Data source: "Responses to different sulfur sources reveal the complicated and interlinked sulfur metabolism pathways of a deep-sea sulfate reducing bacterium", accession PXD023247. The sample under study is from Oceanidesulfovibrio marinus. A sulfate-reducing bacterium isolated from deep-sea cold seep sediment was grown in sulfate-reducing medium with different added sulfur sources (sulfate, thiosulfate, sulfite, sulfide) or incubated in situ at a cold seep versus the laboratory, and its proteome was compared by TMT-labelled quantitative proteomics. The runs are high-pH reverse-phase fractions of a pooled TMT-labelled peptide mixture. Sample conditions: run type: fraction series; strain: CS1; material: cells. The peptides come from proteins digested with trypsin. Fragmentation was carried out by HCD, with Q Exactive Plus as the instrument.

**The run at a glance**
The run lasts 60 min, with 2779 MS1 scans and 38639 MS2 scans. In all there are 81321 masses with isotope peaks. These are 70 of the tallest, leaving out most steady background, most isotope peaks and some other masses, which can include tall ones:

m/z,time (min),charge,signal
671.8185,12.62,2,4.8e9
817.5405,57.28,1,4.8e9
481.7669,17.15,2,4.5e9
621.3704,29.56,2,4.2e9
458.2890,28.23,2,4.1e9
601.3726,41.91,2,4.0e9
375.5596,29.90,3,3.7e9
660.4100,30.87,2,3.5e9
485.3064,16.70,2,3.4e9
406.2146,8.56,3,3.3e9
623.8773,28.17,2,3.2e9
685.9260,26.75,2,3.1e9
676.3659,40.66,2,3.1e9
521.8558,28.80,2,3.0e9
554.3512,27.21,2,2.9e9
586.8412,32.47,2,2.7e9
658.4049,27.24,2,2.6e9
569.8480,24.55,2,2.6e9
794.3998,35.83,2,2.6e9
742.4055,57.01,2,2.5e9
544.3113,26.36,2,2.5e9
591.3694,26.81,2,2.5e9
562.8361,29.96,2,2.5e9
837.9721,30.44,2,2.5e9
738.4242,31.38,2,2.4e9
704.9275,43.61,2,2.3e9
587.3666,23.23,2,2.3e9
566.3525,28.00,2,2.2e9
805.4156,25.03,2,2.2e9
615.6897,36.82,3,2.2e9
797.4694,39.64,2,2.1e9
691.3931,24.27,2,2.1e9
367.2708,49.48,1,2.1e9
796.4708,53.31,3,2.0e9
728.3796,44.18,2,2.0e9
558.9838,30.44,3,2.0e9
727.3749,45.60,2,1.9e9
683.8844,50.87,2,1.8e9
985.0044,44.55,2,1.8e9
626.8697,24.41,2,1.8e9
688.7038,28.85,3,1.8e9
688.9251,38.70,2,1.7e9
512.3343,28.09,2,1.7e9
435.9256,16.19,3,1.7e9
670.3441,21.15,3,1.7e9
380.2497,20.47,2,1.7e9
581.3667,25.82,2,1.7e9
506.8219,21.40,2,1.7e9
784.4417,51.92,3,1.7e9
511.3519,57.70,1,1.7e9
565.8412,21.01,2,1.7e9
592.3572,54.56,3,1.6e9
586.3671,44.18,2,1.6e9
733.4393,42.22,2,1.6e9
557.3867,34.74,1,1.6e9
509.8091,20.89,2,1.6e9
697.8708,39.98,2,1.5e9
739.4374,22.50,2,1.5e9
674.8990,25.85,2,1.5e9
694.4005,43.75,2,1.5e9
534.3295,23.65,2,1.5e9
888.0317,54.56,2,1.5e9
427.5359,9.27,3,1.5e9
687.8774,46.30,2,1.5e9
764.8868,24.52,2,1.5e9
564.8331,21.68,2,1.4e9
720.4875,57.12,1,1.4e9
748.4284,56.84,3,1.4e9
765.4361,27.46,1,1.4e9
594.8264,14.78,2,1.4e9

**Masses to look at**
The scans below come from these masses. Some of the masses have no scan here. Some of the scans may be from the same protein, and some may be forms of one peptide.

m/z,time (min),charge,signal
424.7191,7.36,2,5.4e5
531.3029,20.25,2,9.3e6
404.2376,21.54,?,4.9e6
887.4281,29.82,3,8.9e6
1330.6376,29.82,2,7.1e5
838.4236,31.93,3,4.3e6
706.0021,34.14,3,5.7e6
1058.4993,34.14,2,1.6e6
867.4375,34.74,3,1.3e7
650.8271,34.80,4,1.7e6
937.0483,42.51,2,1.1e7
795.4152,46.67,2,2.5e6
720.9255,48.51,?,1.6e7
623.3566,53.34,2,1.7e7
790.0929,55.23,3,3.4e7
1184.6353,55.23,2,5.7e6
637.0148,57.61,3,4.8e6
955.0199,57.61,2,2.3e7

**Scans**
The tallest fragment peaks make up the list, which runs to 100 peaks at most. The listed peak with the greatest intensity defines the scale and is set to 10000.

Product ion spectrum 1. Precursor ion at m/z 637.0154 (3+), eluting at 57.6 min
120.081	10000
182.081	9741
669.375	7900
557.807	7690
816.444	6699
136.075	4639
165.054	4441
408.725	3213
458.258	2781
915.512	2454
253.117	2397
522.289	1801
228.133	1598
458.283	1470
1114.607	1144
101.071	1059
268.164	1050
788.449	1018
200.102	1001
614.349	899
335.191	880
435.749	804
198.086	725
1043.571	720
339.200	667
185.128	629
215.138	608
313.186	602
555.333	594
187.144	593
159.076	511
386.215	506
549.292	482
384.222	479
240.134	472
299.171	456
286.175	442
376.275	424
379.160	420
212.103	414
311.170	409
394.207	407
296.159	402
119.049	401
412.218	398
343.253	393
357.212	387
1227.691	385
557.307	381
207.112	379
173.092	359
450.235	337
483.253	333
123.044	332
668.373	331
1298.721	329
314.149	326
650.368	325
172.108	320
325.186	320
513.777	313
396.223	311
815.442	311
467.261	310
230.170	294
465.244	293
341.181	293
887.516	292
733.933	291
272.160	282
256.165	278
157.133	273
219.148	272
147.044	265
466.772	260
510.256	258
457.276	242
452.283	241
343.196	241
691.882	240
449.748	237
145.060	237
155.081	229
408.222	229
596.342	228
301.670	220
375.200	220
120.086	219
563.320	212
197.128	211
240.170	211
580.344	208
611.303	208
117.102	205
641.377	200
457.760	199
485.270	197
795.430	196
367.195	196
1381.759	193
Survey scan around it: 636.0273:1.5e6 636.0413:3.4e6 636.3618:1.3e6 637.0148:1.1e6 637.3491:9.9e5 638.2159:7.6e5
Assigned peaks:
m/z 101.07: Q immonium
m/z 120.08: F immonium
m/z 136.08: Y immonium
m/z 145.06: internal-GS
m/z 155.08: internal-AT-H2O
m/z 157.13: internal-AL-CO
m/z 159.08: internal-SA
m/z 172.11: internal-QA-CO
m/z 173.09: internal-AT
m/z 182.08: y1
m/z 185.13: internal-AL
m/z 187.14: internal-TL-CO
m/z 197.13: internal-TL-H2O
m/z 200.10: internal-QA
m/z 212.10: internal-PN
m/z 215.14: internal-TL
m/z 228.13: internal-VQ
m/z 230.17: intact tag
m/z 253.12: y2
m/z 256.17: internal-ALA
m/z 268.16: internal-LAT-H2O
m/z 272.16: internal-TLG
m/z 286.18: internal-LAT
m/z 299.17: internal-VQA
m/z 313.19: internal-QAL
m/z 343.20: internal-ATLG
m/z 343.25: b1
m/z 357.21: internal-ALAT
m/z 375.20: internal-FVQ
m/z 379.16: y4-H2O
m/z 384.22: internal-QALA
m/z 458.28: b2
m/z 510.26: y5
m/z 555.33: b3
m/z 611.30: y6
m/z 641.38: a4
m/z 669.38: b4
m/z 788.45: a5
m/z 795.43: y8
m/z 816.44: b5
m/z 887.52: a6
m/z 915.51: b6
m/z 1043.57: b7
m/z 1114.61: b8
m/z 1227.69: b9
m/z 1298.72: b10
m/z 1381.76: b11-H2O
Sequence: (tmt)-IDPNFVQALATLGSAY
P(correct): 99%

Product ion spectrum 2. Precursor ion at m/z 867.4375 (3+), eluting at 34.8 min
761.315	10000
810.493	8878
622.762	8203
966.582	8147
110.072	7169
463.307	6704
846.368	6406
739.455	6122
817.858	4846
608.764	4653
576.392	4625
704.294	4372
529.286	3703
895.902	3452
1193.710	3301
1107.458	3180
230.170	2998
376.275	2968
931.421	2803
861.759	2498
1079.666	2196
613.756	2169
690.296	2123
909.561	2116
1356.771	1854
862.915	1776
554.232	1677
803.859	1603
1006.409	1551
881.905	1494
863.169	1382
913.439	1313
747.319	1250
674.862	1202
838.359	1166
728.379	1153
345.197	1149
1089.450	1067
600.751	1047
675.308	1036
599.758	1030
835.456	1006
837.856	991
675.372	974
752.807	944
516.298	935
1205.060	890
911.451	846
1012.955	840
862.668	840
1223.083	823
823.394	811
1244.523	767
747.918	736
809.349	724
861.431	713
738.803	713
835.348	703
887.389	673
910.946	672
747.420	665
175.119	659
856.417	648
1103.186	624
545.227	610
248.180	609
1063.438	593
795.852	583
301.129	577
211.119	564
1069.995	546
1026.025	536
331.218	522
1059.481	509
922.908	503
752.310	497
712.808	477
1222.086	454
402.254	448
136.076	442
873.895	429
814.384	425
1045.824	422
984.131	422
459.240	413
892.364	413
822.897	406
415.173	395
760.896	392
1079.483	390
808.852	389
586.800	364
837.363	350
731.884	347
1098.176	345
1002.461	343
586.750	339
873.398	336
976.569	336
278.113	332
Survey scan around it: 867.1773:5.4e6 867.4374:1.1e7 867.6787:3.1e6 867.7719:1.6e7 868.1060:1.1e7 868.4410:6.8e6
Assigned peaks:
m/z 110.07: H immonium
m/z 136.08: Y immonium
m/z 230.17: intact tag
m/z 278.11: internal-YN
m/z 301.13: internal-HY
m/z 345.20: b1
m/z 376.28: y1
m/z 415.17: internal-HYN
m/z 459.24: b2
m/z 463.31: y2
m/z 576.39: y3
m/z 613.76: b9-H2O++
m/z 622.76: b9++
m/z 704.29: b10++
m/z 739.46: y4
m/z 747.42: y11++
m/z 747.92: y11++ 13C
m/z 752.31: b11-H2O++
m/z 752.81: b11-NH3++
m/z 761.32: b11++
m/z 808.85: b12-H2O++
m/z 809.35: b12-NH3++
m/z 810.49: y5
m/z 817.86: b12++
m/z 835.35: b5
m/z 837.36: b13-H2O++
m/z 837.86: b13-NH3++
m/z 838.36: b13-NH3++ 13C
m/z 846.37: b13++
m/z 861.43: prec-H2O+++
m/z 861.76: prec-NH3+++
m/z 887.39: b14-NH3++
m/z 892.36: b6
m/z 895.90: b14++
m/z 909.56: y6
m/z 922.91: b15-NH3++
m/z 931.42: b15++
m/z 966.58: y7
m/z 1006.41: b7
m/z 1012.96: b16++
m/z 1079.67: y8
m/z 1089.45: b8-H2O
m/z 1107.46: b8
m/z 1193.71: y9
m/z 1244.52: b9
m/z 1356.77: y10
Sequence: (tmt)-DNSEC(cam)GNTHYNLGVAYLSK(tmt)
P(correct): 99%

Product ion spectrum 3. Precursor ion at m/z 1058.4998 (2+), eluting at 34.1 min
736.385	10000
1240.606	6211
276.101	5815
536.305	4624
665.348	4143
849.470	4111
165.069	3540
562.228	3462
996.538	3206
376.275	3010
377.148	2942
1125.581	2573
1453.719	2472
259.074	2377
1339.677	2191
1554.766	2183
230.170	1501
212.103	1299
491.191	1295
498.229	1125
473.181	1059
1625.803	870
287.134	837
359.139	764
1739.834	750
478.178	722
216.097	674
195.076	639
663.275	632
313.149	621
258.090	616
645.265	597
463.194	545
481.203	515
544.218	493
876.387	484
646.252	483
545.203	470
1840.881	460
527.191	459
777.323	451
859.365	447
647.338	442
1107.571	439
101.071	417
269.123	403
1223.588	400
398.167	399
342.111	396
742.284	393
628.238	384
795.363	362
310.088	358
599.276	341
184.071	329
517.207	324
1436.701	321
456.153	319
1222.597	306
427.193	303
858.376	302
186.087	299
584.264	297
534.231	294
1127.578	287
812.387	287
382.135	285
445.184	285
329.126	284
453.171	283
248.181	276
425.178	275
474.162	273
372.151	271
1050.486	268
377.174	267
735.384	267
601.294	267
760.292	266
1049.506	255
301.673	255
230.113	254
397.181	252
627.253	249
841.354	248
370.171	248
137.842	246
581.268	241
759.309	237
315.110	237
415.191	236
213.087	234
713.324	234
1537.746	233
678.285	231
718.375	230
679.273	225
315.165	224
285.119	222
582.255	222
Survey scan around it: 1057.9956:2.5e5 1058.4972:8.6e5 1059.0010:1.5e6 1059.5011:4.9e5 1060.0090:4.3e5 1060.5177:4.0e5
Assigned peaks:
m/z 101.07: Q immonium
m/z 186.09: internal-NA
m/z 212.10: b2-CH4SO
m/z 216.10: internal-TN
m/z 230.11: internal-QT
m/z 230.17: intact tag
m/z 258.09: b2-H2O
m/z 259.07: b2-NH3
m/z 269.12: internal-TNA-H2O
m/z 276.10: b2
m/z 287.13: internal-TNA
m/z 313.15: b3-CH4SO
m/z 315.17: internal-TNV
m/z 359.14: b3-H2O
m/z 376.28: y1
m/z 377.15: b3
m/z 415.19: internal-QTNA
m/z 427.19: b4-CH4SO
m/z 463.19: a4
m/z 473.18: b4-H2O
m/z 474.16: b4-NH3
m/z 491.19: b4
m/z 498.23: b5-CH4SO
m/z 534.23: a5
m/z 536.31: y2
m/z 544.22: b5-H2O
m/z 545.20: b5-NH3
m/z 562.23: b5
m/z 599.28: b6-CH4SO
m/z 645.27: b6-H2O
m/z 646.25: b6-NH3
m/z 647.34: y3-H2O
m/z 663.28: b6
m/z 665.35: y3
m/z 713.32: b7-CH4SO
m/z 718.38: y4-H2O
m/z 736.39: y4
m/z 759.31: b7-H2O
m/z 760.29: b7-NH3
m/z 777.32: b7
m/z 812.39: b8-CH4SO
m/z 849.47: y5
m/z 858.38: b8-H2O
m/z 859.37: b8-NH3
m/z 876.39: b8
m/z 996.54: y6
m/z 1107.57: y7-H2O
m/z 1125.58: y7
m/z 1222.60: y8-H2O
m/z 1223.59: y8-NH3
m/z 1240.61: y8
m/z 1339.68: y9
m/z 1436.70: y10-NH3
m/z 1453.72: y10
m/z 1537.75: y11-NH3
m/z 1554.77: y11
m/z 1625.80: y12
m/z 1739.83: y13
m/z 1840.88: y14
Sequence: M(ox)QTNATNVDEFIAEC(cam)K(tmt)
P(correct): 99%

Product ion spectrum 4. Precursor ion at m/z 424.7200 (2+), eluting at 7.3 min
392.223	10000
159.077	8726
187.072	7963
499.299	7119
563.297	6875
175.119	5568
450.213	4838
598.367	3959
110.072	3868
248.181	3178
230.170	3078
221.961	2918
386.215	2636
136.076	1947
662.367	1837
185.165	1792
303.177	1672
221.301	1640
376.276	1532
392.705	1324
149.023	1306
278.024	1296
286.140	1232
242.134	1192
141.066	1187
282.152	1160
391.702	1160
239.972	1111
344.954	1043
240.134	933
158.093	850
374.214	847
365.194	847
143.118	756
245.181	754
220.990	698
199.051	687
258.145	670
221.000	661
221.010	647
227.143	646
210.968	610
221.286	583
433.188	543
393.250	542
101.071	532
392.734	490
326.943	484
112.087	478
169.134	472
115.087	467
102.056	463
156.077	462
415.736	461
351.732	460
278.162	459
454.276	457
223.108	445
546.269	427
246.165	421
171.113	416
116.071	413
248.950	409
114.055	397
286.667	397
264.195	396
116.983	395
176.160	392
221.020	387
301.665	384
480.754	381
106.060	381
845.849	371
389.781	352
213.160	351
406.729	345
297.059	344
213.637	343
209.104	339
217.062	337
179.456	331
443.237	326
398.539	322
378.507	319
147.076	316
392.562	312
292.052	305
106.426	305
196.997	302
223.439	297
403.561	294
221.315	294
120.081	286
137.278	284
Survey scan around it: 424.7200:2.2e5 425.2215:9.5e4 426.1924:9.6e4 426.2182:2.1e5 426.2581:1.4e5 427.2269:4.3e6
Assigned peaks:
m/z 101.07: Q immonium
m/z 112.09: R-NH3 immonium
m/z 158.09: y1-NH3
m/z 159.08: a2
m/z 175.12: y1
m/z 187.07: b2
m/z 258.15: a3
m/z 282.15: y4++
m/z 286.14: b3
m/z 303.18: y2
m/z 386.22: y3-CH4SO
m/z 433.19: y3-NH3
m/z 450.21: y3
m/z 499.30: y4-CH4SO
m/z 563.30: y4
m/z 598.37: y5-CH4SO
m/z 662.37: y5
Sequence: DAVIM(ox)QR
P(correct): 98%

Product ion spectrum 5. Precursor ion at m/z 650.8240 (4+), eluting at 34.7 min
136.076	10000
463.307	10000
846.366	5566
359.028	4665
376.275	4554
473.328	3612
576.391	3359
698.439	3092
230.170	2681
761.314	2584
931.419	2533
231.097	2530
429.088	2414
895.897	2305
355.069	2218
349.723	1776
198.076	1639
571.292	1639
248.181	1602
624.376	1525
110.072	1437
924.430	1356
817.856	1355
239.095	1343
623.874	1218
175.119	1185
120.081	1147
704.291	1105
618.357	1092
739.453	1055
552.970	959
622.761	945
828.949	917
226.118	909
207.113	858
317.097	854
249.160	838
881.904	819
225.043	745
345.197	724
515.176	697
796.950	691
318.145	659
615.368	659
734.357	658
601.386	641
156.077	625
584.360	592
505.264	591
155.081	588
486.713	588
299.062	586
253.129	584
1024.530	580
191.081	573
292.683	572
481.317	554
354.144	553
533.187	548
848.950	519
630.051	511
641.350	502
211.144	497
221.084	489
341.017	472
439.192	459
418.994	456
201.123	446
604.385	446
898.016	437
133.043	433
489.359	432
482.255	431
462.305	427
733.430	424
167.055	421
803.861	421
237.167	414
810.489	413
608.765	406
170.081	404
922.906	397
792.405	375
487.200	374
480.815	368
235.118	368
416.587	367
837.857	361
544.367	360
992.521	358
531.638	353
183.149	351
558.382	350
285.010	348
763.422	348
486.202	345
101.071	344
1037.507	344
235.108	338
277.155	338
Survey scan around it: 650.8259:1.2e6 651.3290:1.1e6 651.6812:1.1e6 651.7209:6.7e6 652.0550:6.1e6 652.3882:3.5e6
Same neutral mass as scan 2, at another charge and at about the same time. Recurring here: scan 2's b13++, b14++, b15++, y1, y2, y3, y4 and y5.
Assigned peaks:
m/z 110.07: H immonium
m/z 133.04: C(cam) immonium
m/z 136.08: Y immonium
m/z 201.12: internal-LS
m/z 207.11: internal-AY-CO
m/z 230.17: intact tag
m/z 235.11: internal-AY
m/z 249.16: internal-YL-CO
m/z 277.16: internal-YL
m/z 345.20: b1
m/z 376.28: y1
m/z 463.31: y2
m/z 558.38: y3-H2O
m/z 576.39: y3
m/z 622.76: b9++
m/z 704.29: b10++
m/z 739.45: y4
m/z 761.31: b11++
m/z 810.49: y5
m/z 817.86: b12++
m/z 837.86: b13-NH3++
m/z 846.37: b13++
m/z 895.90: b14++
m/z 922.91: b15-NH3++
m/z 931.42: b15++
Sequence: (tmt)-DNSEC(cam)GNTHYNLGVAYLSK(tmt)
P(correct): 99%

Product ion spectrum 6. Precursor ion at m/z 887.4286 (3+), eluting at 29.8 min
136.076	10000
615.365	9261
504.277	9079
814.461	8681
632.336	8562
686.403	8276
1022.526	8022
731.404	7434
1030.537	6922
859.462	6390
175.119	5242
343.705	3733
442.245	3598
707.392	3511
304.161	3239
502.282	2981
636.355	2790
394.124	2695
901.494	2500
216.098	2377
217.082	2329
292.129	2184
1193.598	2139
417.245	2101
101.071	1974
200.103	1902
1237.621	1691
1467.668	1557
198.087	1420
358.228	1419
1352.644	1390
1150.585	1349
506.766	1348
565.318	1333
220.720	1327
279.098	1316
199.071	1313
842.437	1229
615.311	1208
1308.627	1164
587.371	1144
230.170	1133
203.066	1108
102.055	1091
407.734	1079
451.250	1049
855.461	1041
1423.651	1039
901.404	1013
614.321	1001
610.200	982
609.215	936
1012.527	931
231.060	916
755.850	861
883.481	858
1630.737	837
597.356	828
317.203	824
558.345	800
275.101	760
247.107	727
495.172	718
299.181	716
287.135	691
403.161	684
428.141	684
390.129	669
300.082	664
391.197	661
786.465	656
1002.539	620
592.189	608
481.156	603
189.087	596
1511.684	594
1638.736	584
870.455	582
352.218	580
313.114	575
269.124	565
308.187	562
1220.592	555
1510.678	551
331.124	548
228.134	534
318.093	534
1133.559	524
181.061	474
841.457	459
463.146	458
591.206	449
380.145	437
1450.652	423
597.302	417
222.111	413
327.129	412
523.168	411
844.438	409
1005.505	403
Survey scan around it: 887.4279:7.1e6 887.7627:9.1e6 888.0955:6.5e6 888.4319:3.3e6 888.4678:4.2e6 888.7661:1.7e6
Assigned peaks:
m/z 101.07: Q immonium
m/z 102.06: E immonium
m/z 136.08: Y immonium
m/z 175.12: y1
m/z 189.09: internal-SE-CO
m/z 198.09: internal-QS-H2O
m/z 199.07: internal-SE-H2O
m/z 200.10: internal-AQ
m/z 203.07: internal-DS
m/z 216.10: internal-QS
m/z 217.08: internal-SE
m/z 228.13: internal-QV
m/z 230.17: intact tag
m/z 231.06: internal-DD
m/z 279.10: internal-YD
m/z 287.14: y2-NH3
m/z 292.13: internal-QY
m/z 300.08: internal-DDS-H2O
m/z 304.16: y2
m/z 313.11: internal-DSQ-H2O
m/z 318.09: internal-DDS
m/z 331.12: internal-DSQ
m/z 358.23: b1
m/z 380.15: internal-SEY
m/z 391.20: internal-YQV
m/z 394.12: internal-YDD
m/z 417.25: y3
m/z 481.16: internal-YDDS
m/z 495.17: internal-SEYD
m/z 502.28: b3
m/z 504.28: y4
m/z 523.17: internal-EYDD
m/z 587.37: a4
m/z 597.36: b4-H2O
m/z 614.32: y5-H2O
m/z 615.31: y5-NH3
m/z 615.37: b4
m/z 632.34: y5
m/z 686.40: b5
m/z 731.40: y6
m/z 786.47: a6
m/z 814.46: b6
m/z 841.46: y7-H2O
m/z 842.44: y7-NH3
m/z 859.46: y7
m/z 883.48: b7-H2O
m/z 901.49: b7
m/z 1002.54: a8
m/z 1005.51: y8-NH3
m/z 1012.53: b8-H2O
m/z 1022.53: y8
m/z 1030.54: b8
m/z 1133.56: y9-NH3
m/z 1150.59: y9
m/z 1193.60: b9
m/z 1220.59: y10-NH3
m/z 1237.62: y10
m/z 1308.63: b10
m/z 1352.64: y11
m/z 1423.65: b11
m/z 1450.65: y12-NH3
m/z 1467.67: y12
m/z 1510.68: b12
m/z 1511.68: b12 13C
m/z 1630.74: y13
m/z 1638.74: b13
Sequence: (tmt)-QGSIAQSEYDDSQYQVQSLER
P(correct): 99%

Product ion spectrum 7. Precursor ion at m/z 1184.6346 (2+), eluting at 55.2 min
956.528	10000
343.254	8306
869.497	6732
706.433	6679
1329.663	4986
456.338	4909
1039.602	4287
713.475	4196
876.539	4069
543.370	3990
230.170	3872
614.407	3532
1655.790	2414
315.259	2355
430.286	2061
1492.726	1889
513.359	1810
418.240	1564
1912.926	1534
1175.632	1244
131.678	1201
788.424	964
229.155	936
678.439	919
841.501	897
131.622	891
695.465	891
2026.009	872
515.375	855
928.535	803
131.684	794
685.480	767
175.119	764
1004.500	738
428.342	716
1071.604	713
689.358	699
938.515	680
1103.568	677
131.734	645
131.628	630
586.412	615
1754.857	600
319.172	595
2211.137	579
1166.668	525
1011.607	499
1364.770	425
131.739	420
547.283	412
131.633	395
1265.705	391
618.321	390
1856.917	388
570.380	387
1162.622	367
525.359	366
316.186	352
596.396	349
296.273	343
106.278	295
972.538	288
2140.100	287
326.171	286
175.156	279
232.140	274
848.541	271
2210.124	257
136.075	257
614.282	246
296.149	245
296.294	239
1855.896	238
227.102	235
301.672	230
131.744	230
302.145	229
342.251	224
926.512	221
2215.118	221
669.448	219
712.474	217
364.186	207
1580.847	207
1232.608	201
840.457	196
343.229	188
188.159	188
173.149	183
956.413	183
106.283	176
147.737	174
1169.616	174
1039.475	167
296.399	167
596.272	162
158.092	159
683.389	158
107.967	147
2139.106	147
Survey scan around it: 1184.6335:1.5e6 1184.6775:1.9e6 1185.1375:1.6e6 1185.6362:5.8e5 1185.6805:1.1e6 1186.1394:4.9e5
Assigned peaks:
m/z 136.08: Y immonium
m/z 158.09: y1-NH3
m/z 175.12: y1
m/z 227.10: internal-PE
m/z 230.17: intact tag
m/z 232.14: y2
m/z 302.15: y3-NH3
m/z 315.26: a1
m/z 319.17: y3
m/z 326.17: internal-PEV
m/z 343.25: b1
m/z 364.19: internal-TVY
m/z 418.24: y4
m/z 428.34: a2
m/z 456.34: b2
m/z 513.36: b3
m/z 547.28: y5
m/z 586.41: a4
m/z 596.40: b4-H2O
m/z 614.41: b4
m/z 618.32: y6
m/z 685.48: a5
m/z 689.36: y7
m/z 695.47: b5-H2O
m/z 713.48: b5
m/z 788.42: y8
m/z 848.54: a6
m/z 876.54: b6
m/z 1004.50: y10
m/z 1011.61: a7
m/z 1039.60: b7
m/z 1103.57: y11
m/z 1175.63: prec-H2O++
m/z 1232.61: y12
m/z 1265.71: b9
m/z 1329.66: y13
m/z 1364.77: b10
m/z 1492.73: y14
m/z 1580.85: b12
m/z 1655.79: y15
m/z 1754.86: y16
m/z 1855.90: y17
m/z 1912.93: y18
m/z 2026.01: y19
Sequence: (tmt)-LIGTVYYPEVSEVAAEVSGR
P(correct): 99%

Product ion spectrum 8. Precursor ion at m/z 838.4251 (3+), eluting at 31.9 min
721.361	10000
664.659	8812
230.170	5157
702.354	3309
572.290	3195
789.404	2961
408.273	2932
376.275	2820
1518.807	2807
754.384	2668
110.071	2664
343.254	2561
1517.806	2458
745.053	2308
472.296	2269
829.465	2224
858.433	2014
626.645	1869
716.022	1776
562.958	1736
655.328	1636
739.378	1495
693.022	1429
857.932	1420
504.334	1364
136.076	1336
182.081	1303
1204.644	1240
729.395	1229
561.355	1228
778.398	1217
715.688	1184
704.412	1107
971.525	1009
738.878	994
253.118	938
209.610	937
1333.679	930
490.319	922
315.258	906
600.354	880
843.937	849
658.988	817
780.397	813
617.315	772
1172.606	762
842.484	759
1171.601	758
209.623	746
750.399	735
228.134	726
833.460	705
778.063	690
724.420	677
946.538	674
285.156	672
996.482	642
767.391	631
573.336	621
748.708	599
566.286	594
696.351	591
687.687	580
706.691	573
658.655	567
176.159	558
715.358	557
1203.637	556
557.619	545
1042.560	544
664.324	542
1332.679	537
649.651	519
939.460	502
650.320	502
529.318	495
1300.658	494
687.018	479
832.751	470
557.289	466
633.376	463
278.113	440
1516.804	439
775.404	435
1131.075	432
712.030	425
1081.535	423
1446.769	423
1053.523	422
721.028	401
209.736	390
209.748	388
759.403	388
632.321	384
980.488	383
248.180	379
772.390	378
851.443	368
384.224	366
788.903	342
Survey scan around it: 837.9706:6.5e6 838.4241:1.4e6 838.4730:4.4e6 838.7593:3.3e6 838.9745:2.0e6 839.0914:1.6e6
Assigned peaks:
m/z 110.07: H immonium
m/z 136.08: Y immonium
m/z 182.08: y1
m/z 230.17: intact tag
m/z 253.12: y2
m/z 315.26: a1
m/z 343.25: b1
m/z 408.27: b3++
m/z 573.34: b6++
m/z 738.88: b9++
m/z 739.38: b9++ 13C
m/z 780.40: b10-H2O++
m/z 789.40: b10++
m/z 832.75: prec-NH3+++
m/z 857.93: b11++
m/z 858.43: b11++ 13C
m/z 939.46: b12++
m/z 996.48: b13++
m/z 1081.54: b15++
m/z 1131.08: b16++
Sequence: (tmt)-LK(tmt)DNSEC(cam)GNTHYNLGVAY
P(correct): 99%

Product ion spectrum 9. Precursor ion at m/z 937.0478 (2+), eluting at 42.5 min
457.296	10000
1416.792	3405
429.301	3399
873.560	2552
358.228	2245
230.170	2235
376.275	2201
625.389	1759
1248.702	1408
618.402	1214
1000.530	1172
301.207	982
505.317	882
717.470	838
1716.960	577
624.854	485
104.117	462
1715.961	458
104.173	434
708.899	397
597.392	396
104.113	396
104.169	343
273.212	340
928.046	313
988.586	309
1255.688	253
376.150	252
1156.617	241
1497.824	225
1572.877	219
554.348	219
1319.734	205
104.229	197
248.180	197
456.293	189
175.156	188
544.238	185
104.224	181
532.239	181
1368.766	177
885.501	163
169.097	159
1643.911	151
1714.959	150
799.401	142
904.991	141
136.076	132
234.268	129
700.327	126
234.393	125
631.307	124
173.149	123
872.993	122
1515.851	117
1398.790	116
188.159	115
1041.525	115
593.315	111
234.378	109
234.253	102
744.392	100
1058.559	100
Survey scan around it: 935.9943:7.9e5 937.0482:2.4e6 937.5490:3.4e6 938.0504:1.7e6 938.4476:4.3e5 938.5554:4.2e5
Assigned peaks:
m/z 136.08: Y immonium
m/z 169.10: internal-PA
m/z 230.17: intact tag
m/z 273.21: a1
m/z 301.21: b1
m/z 358.23: b2
m/z 376.15: internal-PYD
m/z 376.28: y1
m/z 429.30: a3
m/z 457.30: b3
m/z 505.32: y2
m/z 532.24: internal-PYDGV
m/z 544.24: internal-PAPYD
m/z 554.35: b4
m/z 597.39: a5
m/z 618.40: y3
m/z 624.85: y9++
m/z 625.39: b5
m/z 631.31: internal-PYDGVV
m/z 708.90: y11++
m/z 717.47: y4
m/z 873.56: y6
m/z 885.50: b7
m/z 928.05: prec-H2O++
m/z 988.59: y7
m/z 1000.53: b8
m/z 1156.62: b10
m/z 1248.70: y9
m/z 1255.69: b11
m/z 1319.73: y10
m/z 1368.77: b12
m/z 1398.79: y11-H2O
m/z 1416.79: y11
m/z 1497.82: b13
m/z 1515.85: y12
m/z 1572.88: y13
Sequence: (tmt)-AGVPAPYDGVVLEK(tmt)
P(correct): 99%

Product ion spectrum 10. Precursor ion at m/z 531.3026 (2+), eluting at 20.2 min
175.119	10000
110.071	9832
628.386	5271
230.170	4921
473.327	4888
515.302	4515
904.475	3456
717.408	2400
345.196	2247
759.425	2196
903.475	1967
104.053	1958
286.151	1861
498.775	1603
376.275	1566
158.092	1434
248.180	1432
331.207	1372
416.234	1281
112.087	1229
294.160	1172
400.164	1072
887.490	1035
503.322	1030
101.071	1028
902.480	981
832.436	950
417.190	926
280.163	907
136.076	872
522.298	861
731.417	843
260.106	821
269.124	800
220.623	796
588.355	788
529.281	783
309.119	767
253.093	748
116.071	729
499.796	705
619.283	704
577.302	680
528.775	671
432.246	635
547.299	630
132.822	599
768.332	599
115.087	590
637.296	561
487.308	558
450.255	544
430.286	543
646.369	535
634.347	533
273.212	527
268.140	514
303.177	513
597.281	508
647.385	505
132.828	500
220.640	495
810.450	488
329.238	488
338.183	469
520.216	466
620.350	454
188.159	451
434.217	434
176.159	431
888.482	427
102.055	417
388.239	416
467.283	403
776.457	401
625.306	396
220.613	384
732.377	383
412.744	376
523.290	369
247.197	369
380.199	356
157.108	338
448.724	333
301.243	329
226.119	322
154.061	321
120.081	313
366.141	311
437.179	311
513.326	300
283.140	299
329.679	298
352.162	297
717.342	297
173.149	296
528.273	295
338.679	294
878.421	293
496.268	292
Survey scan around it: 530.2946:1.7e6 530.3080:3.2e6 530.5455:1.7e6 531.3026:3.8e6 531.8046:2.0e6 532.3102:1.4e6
Assigned peaks:
m/z 101.07: Q immonium
m/z 104.05: M immonium
m/z 112.09: R-NH3 immonium
m/z 157.11: y1-H2O
m/z 158.09: y1-NH3
m/z 175.12: y1
m/z 230.17: intact tag
m/z 286.15: y2-NH3
m/z 303.18: y2
m/z 345.20: b1
m/z 388.24: a2
m/z 416.23: b2
m/z 417.19: y3-NH3
m/z 434.22: y3
m/z 487.31: a3
m/z 515.30: b3
m/z 522.30: prec-H2O++
m/z 547.30: y4
m/z 628.39: b4
m/z 646.37: y5
m/z 717.41: y6
m/z 759.43: b5
m/z 887.49: b6
Sequence: (tmt)-DAVIMQR
P(correct): 99%

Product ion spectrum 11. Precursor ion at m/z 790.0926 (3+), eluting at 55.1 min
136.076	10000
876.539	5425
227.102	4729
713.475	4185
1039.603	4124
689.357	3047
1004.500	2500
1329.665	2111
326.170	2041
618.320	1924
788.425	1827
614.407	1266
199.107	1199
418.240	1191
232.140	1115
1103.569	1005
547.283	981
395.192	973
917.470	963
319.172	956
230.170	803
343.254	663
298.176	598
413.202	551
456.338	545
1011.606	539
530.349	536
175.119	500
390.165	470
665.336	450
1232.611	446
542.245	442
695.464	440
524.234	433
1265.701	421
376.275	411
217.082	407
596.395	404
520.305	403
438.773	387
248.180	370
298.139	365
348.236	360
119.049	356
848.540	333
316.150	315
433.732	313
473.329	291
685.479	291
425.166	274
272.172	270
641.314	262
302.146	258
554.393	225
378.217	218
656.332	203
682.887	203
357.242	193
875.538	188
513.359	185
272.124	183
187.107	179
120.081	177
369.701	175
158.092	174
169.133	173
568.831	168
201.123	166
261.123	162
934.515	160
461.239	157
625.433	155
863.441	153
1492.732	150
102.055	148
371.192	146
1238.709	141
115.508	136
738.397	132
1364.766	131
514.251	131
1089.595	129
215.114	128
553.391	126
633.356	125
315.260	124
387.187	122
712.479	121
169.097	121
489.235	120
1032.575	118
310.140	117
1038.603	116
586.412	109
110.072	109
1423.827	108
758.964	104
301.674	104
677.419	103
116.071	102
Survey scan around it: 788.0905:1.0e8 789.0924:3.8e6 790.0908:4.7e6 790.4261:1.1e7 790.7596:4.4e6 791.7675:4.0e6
The same neutral mass as scan 7, at another charge and at about the same time. Recurring here: scan 7's y6, y7, y8, y10, y11, y12, y13 and y14.
Assigned peaks:
m/z 102.06: E immonium
m/z 136.08: Y immonium
m/z 158.09: y1-NH3
m/z 169.10: internal-VS-H2O
m/z 175.12: y1
m/z 187.11: internal-VS
m/z 199.11: internal-PE-CO
m/z 201.12: internal-TV
m/z 215.11: y2-NH3
m/z 217.08: internal-SE
m/z 227.10: internal-PE
m/z 230.17: intact tag
m/z 232.14: y2
m/z 261.12: internal-YP
m/z 272.12: internal-AAE
m/z 298.14: internal-EVS-H2O
m/z 302.15: y3-NH3
m/z 315.26: a1
m/z 316.15: internal-EVS
m/z 319.17: y3
m/z 326.17: internal-PEV
m/z 343.25: b1
m/z 371.19: internal-EVAA
m/z 387.19: internal-SEVA
m/z 390.17: internal-YPE
m/z 413.20: internal-PEVS
m/z 418.24: y4
m/z 456.34: b2
m/z 489.24: internal-YPEV
m/z 513.36: b3
m/z 542.25: internal-PEVSE
m/z 547.28: y5
m/z 586.41: a4
m/z 596.40: b4-H2O
m/z 614.41: b4
m/z 618.32: y6
m/z 641.31: internal-PEVSEV
m/z 656.33: y13-H2O++
m/z 665.34: y13++
m/z 685.48: a5
m/z 689.36: y7
m/z 695.46: b5-H2O
m/z 713.48: b5
m/z 788.43: y8
m/z 848.54: a6
m/z 876.54: b6
m/z 917.47: y9
m/z 1004.50: y10
m/z 1011.61: a7
m/z 1039.60: b7
m/z 1103.57: y11
m/z 1232.61: y12
m/z 1265.70: b9
m/z 1329.67: y13
m/z 1364.77: b10
m/z 1492.73: y14
Sequence: (tmt)-LIGTVYYPEVSEVAAEVSGR
P(correct): 99%

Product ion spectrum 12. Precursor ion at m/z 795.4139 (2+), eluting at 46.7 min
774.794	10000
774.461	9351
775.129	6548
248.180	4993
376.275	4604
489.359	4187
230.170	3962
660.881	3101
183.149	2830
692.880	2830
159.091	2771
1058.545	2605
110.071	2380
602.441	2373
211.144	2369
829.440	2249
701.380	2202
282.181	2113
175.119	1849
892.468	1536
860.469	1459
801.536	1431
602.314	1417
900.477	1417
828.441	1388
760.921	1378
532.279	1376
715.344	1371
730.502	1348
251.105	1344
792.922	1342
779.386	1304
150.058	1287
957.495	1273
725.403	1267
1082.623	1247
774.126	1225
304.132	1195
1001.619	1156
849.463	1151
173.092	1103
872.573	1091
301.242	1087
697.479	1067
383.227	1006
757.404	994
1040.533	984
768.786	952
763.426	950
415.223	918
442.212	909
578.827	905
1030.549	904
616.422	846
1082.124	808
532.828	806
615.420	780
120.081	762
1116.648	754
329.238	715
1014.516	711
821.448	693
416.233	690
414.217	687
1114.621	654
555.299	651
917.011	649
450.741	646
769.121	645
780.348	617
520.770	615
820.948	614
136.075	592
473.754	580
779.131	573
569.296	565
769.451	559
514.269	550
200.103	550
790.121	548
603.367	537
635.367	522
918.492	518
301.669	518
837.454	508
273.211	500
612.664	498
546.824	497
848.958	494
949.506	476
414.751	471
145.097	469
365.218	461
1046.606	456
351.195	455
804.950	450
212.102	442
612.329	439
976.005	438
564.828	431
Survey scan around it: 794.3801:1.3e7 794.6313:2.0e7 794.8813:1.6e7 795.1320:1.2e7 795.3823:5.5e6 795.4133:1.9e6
Assigned peaks:
m/z 150.06: y1
m/z 159.09: W immonium
m/z 230.17: intact tag
m/z 251.11: y2
m/z 304.13: y3-H2O
m/z 416.23: b2
m/z 514.27: y5-H2O
m/z 532.28: y5
m/z 602.31: b3
m/z 701.38: b4
m/z 829.44: b5
m/z 900.48: b6
m/z 957.50: b7
m/z 1030.55: a8
m/z 1040.53: b8-H2O
m/z 1058.55: b8
Sequence: (tmt)-GEWVQAGTPIATM
P(correct): 99%

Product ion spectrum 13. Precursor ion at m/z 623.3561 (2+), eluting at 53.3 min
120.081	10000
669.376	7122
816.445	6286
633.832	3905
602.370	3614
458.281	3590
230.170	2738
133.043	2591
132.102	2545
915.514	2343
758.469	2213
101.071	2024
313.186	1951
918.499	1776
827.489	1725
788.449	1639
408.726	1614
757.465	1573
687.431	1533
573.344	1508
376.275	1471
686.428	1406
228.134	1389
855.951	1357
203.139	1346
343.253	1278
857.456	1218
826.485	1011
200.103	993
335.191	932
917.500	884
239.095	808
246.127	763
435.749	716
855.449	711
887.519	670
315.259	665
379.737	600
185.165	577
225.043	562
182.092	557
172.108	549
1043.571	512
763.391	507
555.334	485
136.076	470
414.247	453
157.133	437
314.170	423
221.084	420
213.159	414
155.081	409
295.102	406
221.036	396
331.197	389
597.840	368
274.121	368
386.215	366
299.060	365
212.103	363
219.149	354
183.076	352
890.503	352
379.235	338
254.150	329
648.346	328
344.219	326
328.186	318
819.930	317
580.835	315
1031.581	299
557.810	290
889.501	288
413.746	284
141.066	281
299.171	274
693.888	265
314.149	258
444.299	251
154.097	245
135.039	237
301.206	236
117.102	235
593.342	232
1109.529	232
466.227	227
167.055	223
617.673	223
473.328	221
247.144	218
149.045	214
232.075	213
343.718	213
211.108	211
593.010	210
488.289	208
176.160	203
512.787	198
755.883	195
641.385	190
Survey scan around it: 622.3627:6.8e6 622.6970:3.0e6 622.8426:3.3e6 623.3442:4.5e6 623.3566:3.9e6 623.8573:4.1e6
Against scan 1, the neutral mass is about 663.33 Da lighter. The peaks in common include scan 1's b1, b2, b3, b4, b5, b6 and b7. Shifted by that mass: scan 1's y8 to 132.10 (y1 here).
Assigned peaks:
m/z 101.07: Q immonium
m/z 120.08: F immonium
m/z 132.10: y1
m/z 203.14: y2
m/z 230.17: intact tag
m/z 299.17: internal-VQA
m/z 313.19: y3-H2O
m/z 314.17: y3-NH3
m/z 315.26: a1
m/z 331.20: y3
m/z 343.25: b1
m/z 458.28: b2
m/z 555.33: b3
m/z 641.39: a4
m/z 669.38: b4
m/z 788.45: a5
m/z 816.45: b5
m/z 887.52: a6
m/z 915.51: b6
m/z 1043.57: b7
Sequence: (tmt)-IDPNFVQAL
P(correct): 99%

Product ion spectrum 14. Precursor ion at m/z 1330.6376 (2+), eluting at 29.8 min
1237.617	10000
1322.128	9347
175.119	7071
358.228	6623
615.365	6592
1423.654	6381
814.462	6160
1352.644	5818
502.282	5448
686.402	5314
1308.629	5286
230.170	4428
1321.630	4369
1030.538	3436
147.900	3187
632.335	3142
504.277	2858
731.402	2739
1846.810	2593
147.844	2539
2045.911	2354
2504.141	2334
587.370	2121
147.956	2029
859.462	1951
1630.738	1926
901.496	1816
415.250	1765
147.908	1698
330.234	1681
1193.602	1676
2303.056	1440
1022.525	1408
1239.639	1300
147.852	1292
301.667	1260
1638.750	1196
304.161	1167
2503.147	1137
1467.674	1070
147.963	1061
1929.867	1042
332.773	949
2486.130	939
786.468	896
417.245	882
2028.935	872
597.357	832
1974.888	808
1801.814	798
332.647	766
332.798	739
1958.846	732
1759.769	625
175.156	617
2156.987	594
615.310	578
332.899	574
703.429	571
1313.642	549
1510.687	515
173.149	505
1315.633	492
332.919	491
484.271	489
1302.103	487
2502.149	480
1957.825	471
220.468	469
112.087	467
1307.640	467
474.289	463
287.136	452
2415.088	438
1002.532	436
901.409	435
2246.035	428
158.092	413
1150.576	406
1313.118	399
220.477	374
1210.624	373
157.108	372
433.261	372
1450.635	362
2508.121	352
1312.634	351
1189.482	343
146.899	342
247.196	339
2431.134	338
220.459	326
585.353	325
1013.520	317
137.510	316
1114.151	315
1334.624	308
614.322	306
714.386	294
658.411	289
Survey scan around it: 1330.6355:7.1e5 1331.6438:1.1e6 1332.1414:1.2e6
The same neutral mass as scan 6, in a different charge state and at about the same time. Recurring here: scan 6's y6, y7, y8, y9, y10, y11, y12 and y13.
Assigned peaks:
m/z 112.09: R-NH3 immonium
m/z 157.11: y1-H2O
m/z 158.09: y1-NH3
m/z 175.12: y1
m/z 230.17: intact tag
m/z 287.14: y2-NH3
m/z 304.16: y2
m/z 330.23: a1
m/z 358.23: b1
m/z 415.25: b2
m/z 417.25: y3
m/z 474.29: a3
m/z 484.27: b3-H2O
m/z 502.28: b3
m/z 504.28: y4
m/z 587.37: a4
m/z 597.36: b4-H2O
m/z 614.32: y5-H2O
m/z 615.31: y5-NH3
m/z 615.37: b4
m/z 632.34: y5
m/z 658.41: a5
m/z 686.40: b5
m/z 714.39: y6-NH3
m/z 731.40: y6
m/z 786.47: a6
m/z 814.46: b6
m/z 859.46: y7
m/z 901.50: b7
m/z 1013.52: b8-NH3
m/z 1022.53: y8
m/z 1030.54: b8
m/z 1150.58: y9
m/z 1193.60: b9
m/z 1237.62: y10
m/z 1308.63: b10
m/z 1321.63: prec-H2O++
m/z 1322.13: prec-NH3++
m/z 1334.62: y11-H2O
m/z 1352.64: y11
m/z 1423.65: b11
m/z 1450.64: y12-NH3
m/z 1467.67: y12
m/z 1510.69: b12
m/z 1630.74: y13
m/z 1638.75: b13
m/z 1759.77: y14
m/z 1801.81: b14
m/z 1846.81: y15
m/z 1929.87: b15
m/z 1957.83: y16-NH3
m/z 1974.89: y16
m/z 2028.94: b16
m/z 2045.91: y17
m/z 2156.99: b17
m/z 2246.04: y19
m/z 2303.06: y20
m/z 2486.13: b20
Sequence: (tmt)-QGSIAQSEYDDSQYQVQSLER
P(correct): 99%

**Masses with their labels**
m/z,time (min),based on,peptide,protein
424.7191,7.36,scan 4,DAVIM(ox)QR,Efflux RND transporter periplasmic adaptor subunit (A0A6P1ZQ27)
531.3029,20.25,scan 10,(tmt)-DAVIMQR,Efflux RND transporter periplasmic adaptor subunit (A0A6P1ZQ27)
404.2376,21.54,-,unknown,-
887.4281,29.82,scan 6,(tmt)-QGSIAQSEYDDSQYQVQSLER,Efflux RND transporter periplasmic adaptor subunit (A0A6P1ZQ27)
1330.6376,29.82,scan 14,(tmt)-QGSIAQSEYDDSQYQVQSLER,Efflux RND transporter periplasmic adaptor subunit (A0A6P1ZQ27)
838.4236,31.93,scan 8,(tmt)-LK(tmt)DNSEC(cam)GNTHYNLGVAY,Tetratricopeptide repeat protein (A0A6P1ZFD9)
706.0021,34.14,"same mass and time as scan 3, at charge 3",M(ox)QTNATNVDEFIAEC(cam)K(tmt),Tetratricopeptide repeat protein (A0A6P1ZFD9)
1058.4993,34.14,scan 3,M(ox)QTNATNVDEFIAEC(cam)K(tmt),Tetratricopeptide repeat protein (A0A6P1ZFD9)
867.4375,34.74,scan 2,(tmt)-DNSEC(cam)GNTHYNLGVAYLSK(tmt),Tetratricopeptide repeat protein (A0A6P1ZFD9)
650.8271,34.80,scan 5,(tmt)-DNSEC(cam)GNTHYNLGVAYLSK(tmt),Tetratricopeptide repeat protein (A0A6P1ZFD9)
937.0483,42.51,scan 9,(tmt)-AGVPAPYDGVVLEK(tmt),Efflux RND transporter periplasmic adaptor subunit (A0A6P1ZQ27)
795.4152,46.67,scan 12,(tmt)-GEWVQAGTPIATM,Efflux RND transporter periplasmic adaptor subunit (A0A6P1ZQ27)
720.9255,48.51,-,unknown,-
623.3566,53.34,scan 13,(tmt)-IDPNFVQAL,Tetratricopeptide repeat protein (A0A6P1ZFD9)
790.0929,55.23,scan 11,(tmt)-LIGTVYYPEVSEVAAEVSGR,Efflux RND transporter periplasmic adaptor subunit (A0A6P1ZQ27)
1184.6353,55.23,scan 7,(tmt)-LIGTVYYPEVSEVAAEVSGR,Efflux RND transporter periplasmic adaptor subunit (A0A6P1ZQ27)
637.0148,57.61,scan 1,(tmt)-IDPNFVQALATLGSAY,Tetratricopeptide repeat protein (A0A6P1ZFD9)
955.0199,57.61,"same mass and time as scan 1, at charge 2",(tmt)-IDPNFVQALATLGSAY,Tetratricopeptide repeat protein (A0A6P1ZFD9)

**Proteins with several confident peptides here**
- Scans 1, 2, 3, 5, 8 and 13: 5 peptides of Tetratricopeptide repeat protein (DQK91_19610, A0A6P1ZFD9). These scans cover residues 1-16, 19-39 and 123-138 of its 207 residues.
- Scans 4, 6, 7, 9, 10, 11, 12 and 14: 5 peptides of Efflux RND transporter periplasmic adaptor subunit (DQK91_01460, A0A6P1ZQ27). These scans cover residues 66-85, 145-165, 184-197, 202-214 and 303-309 of its 379 residues.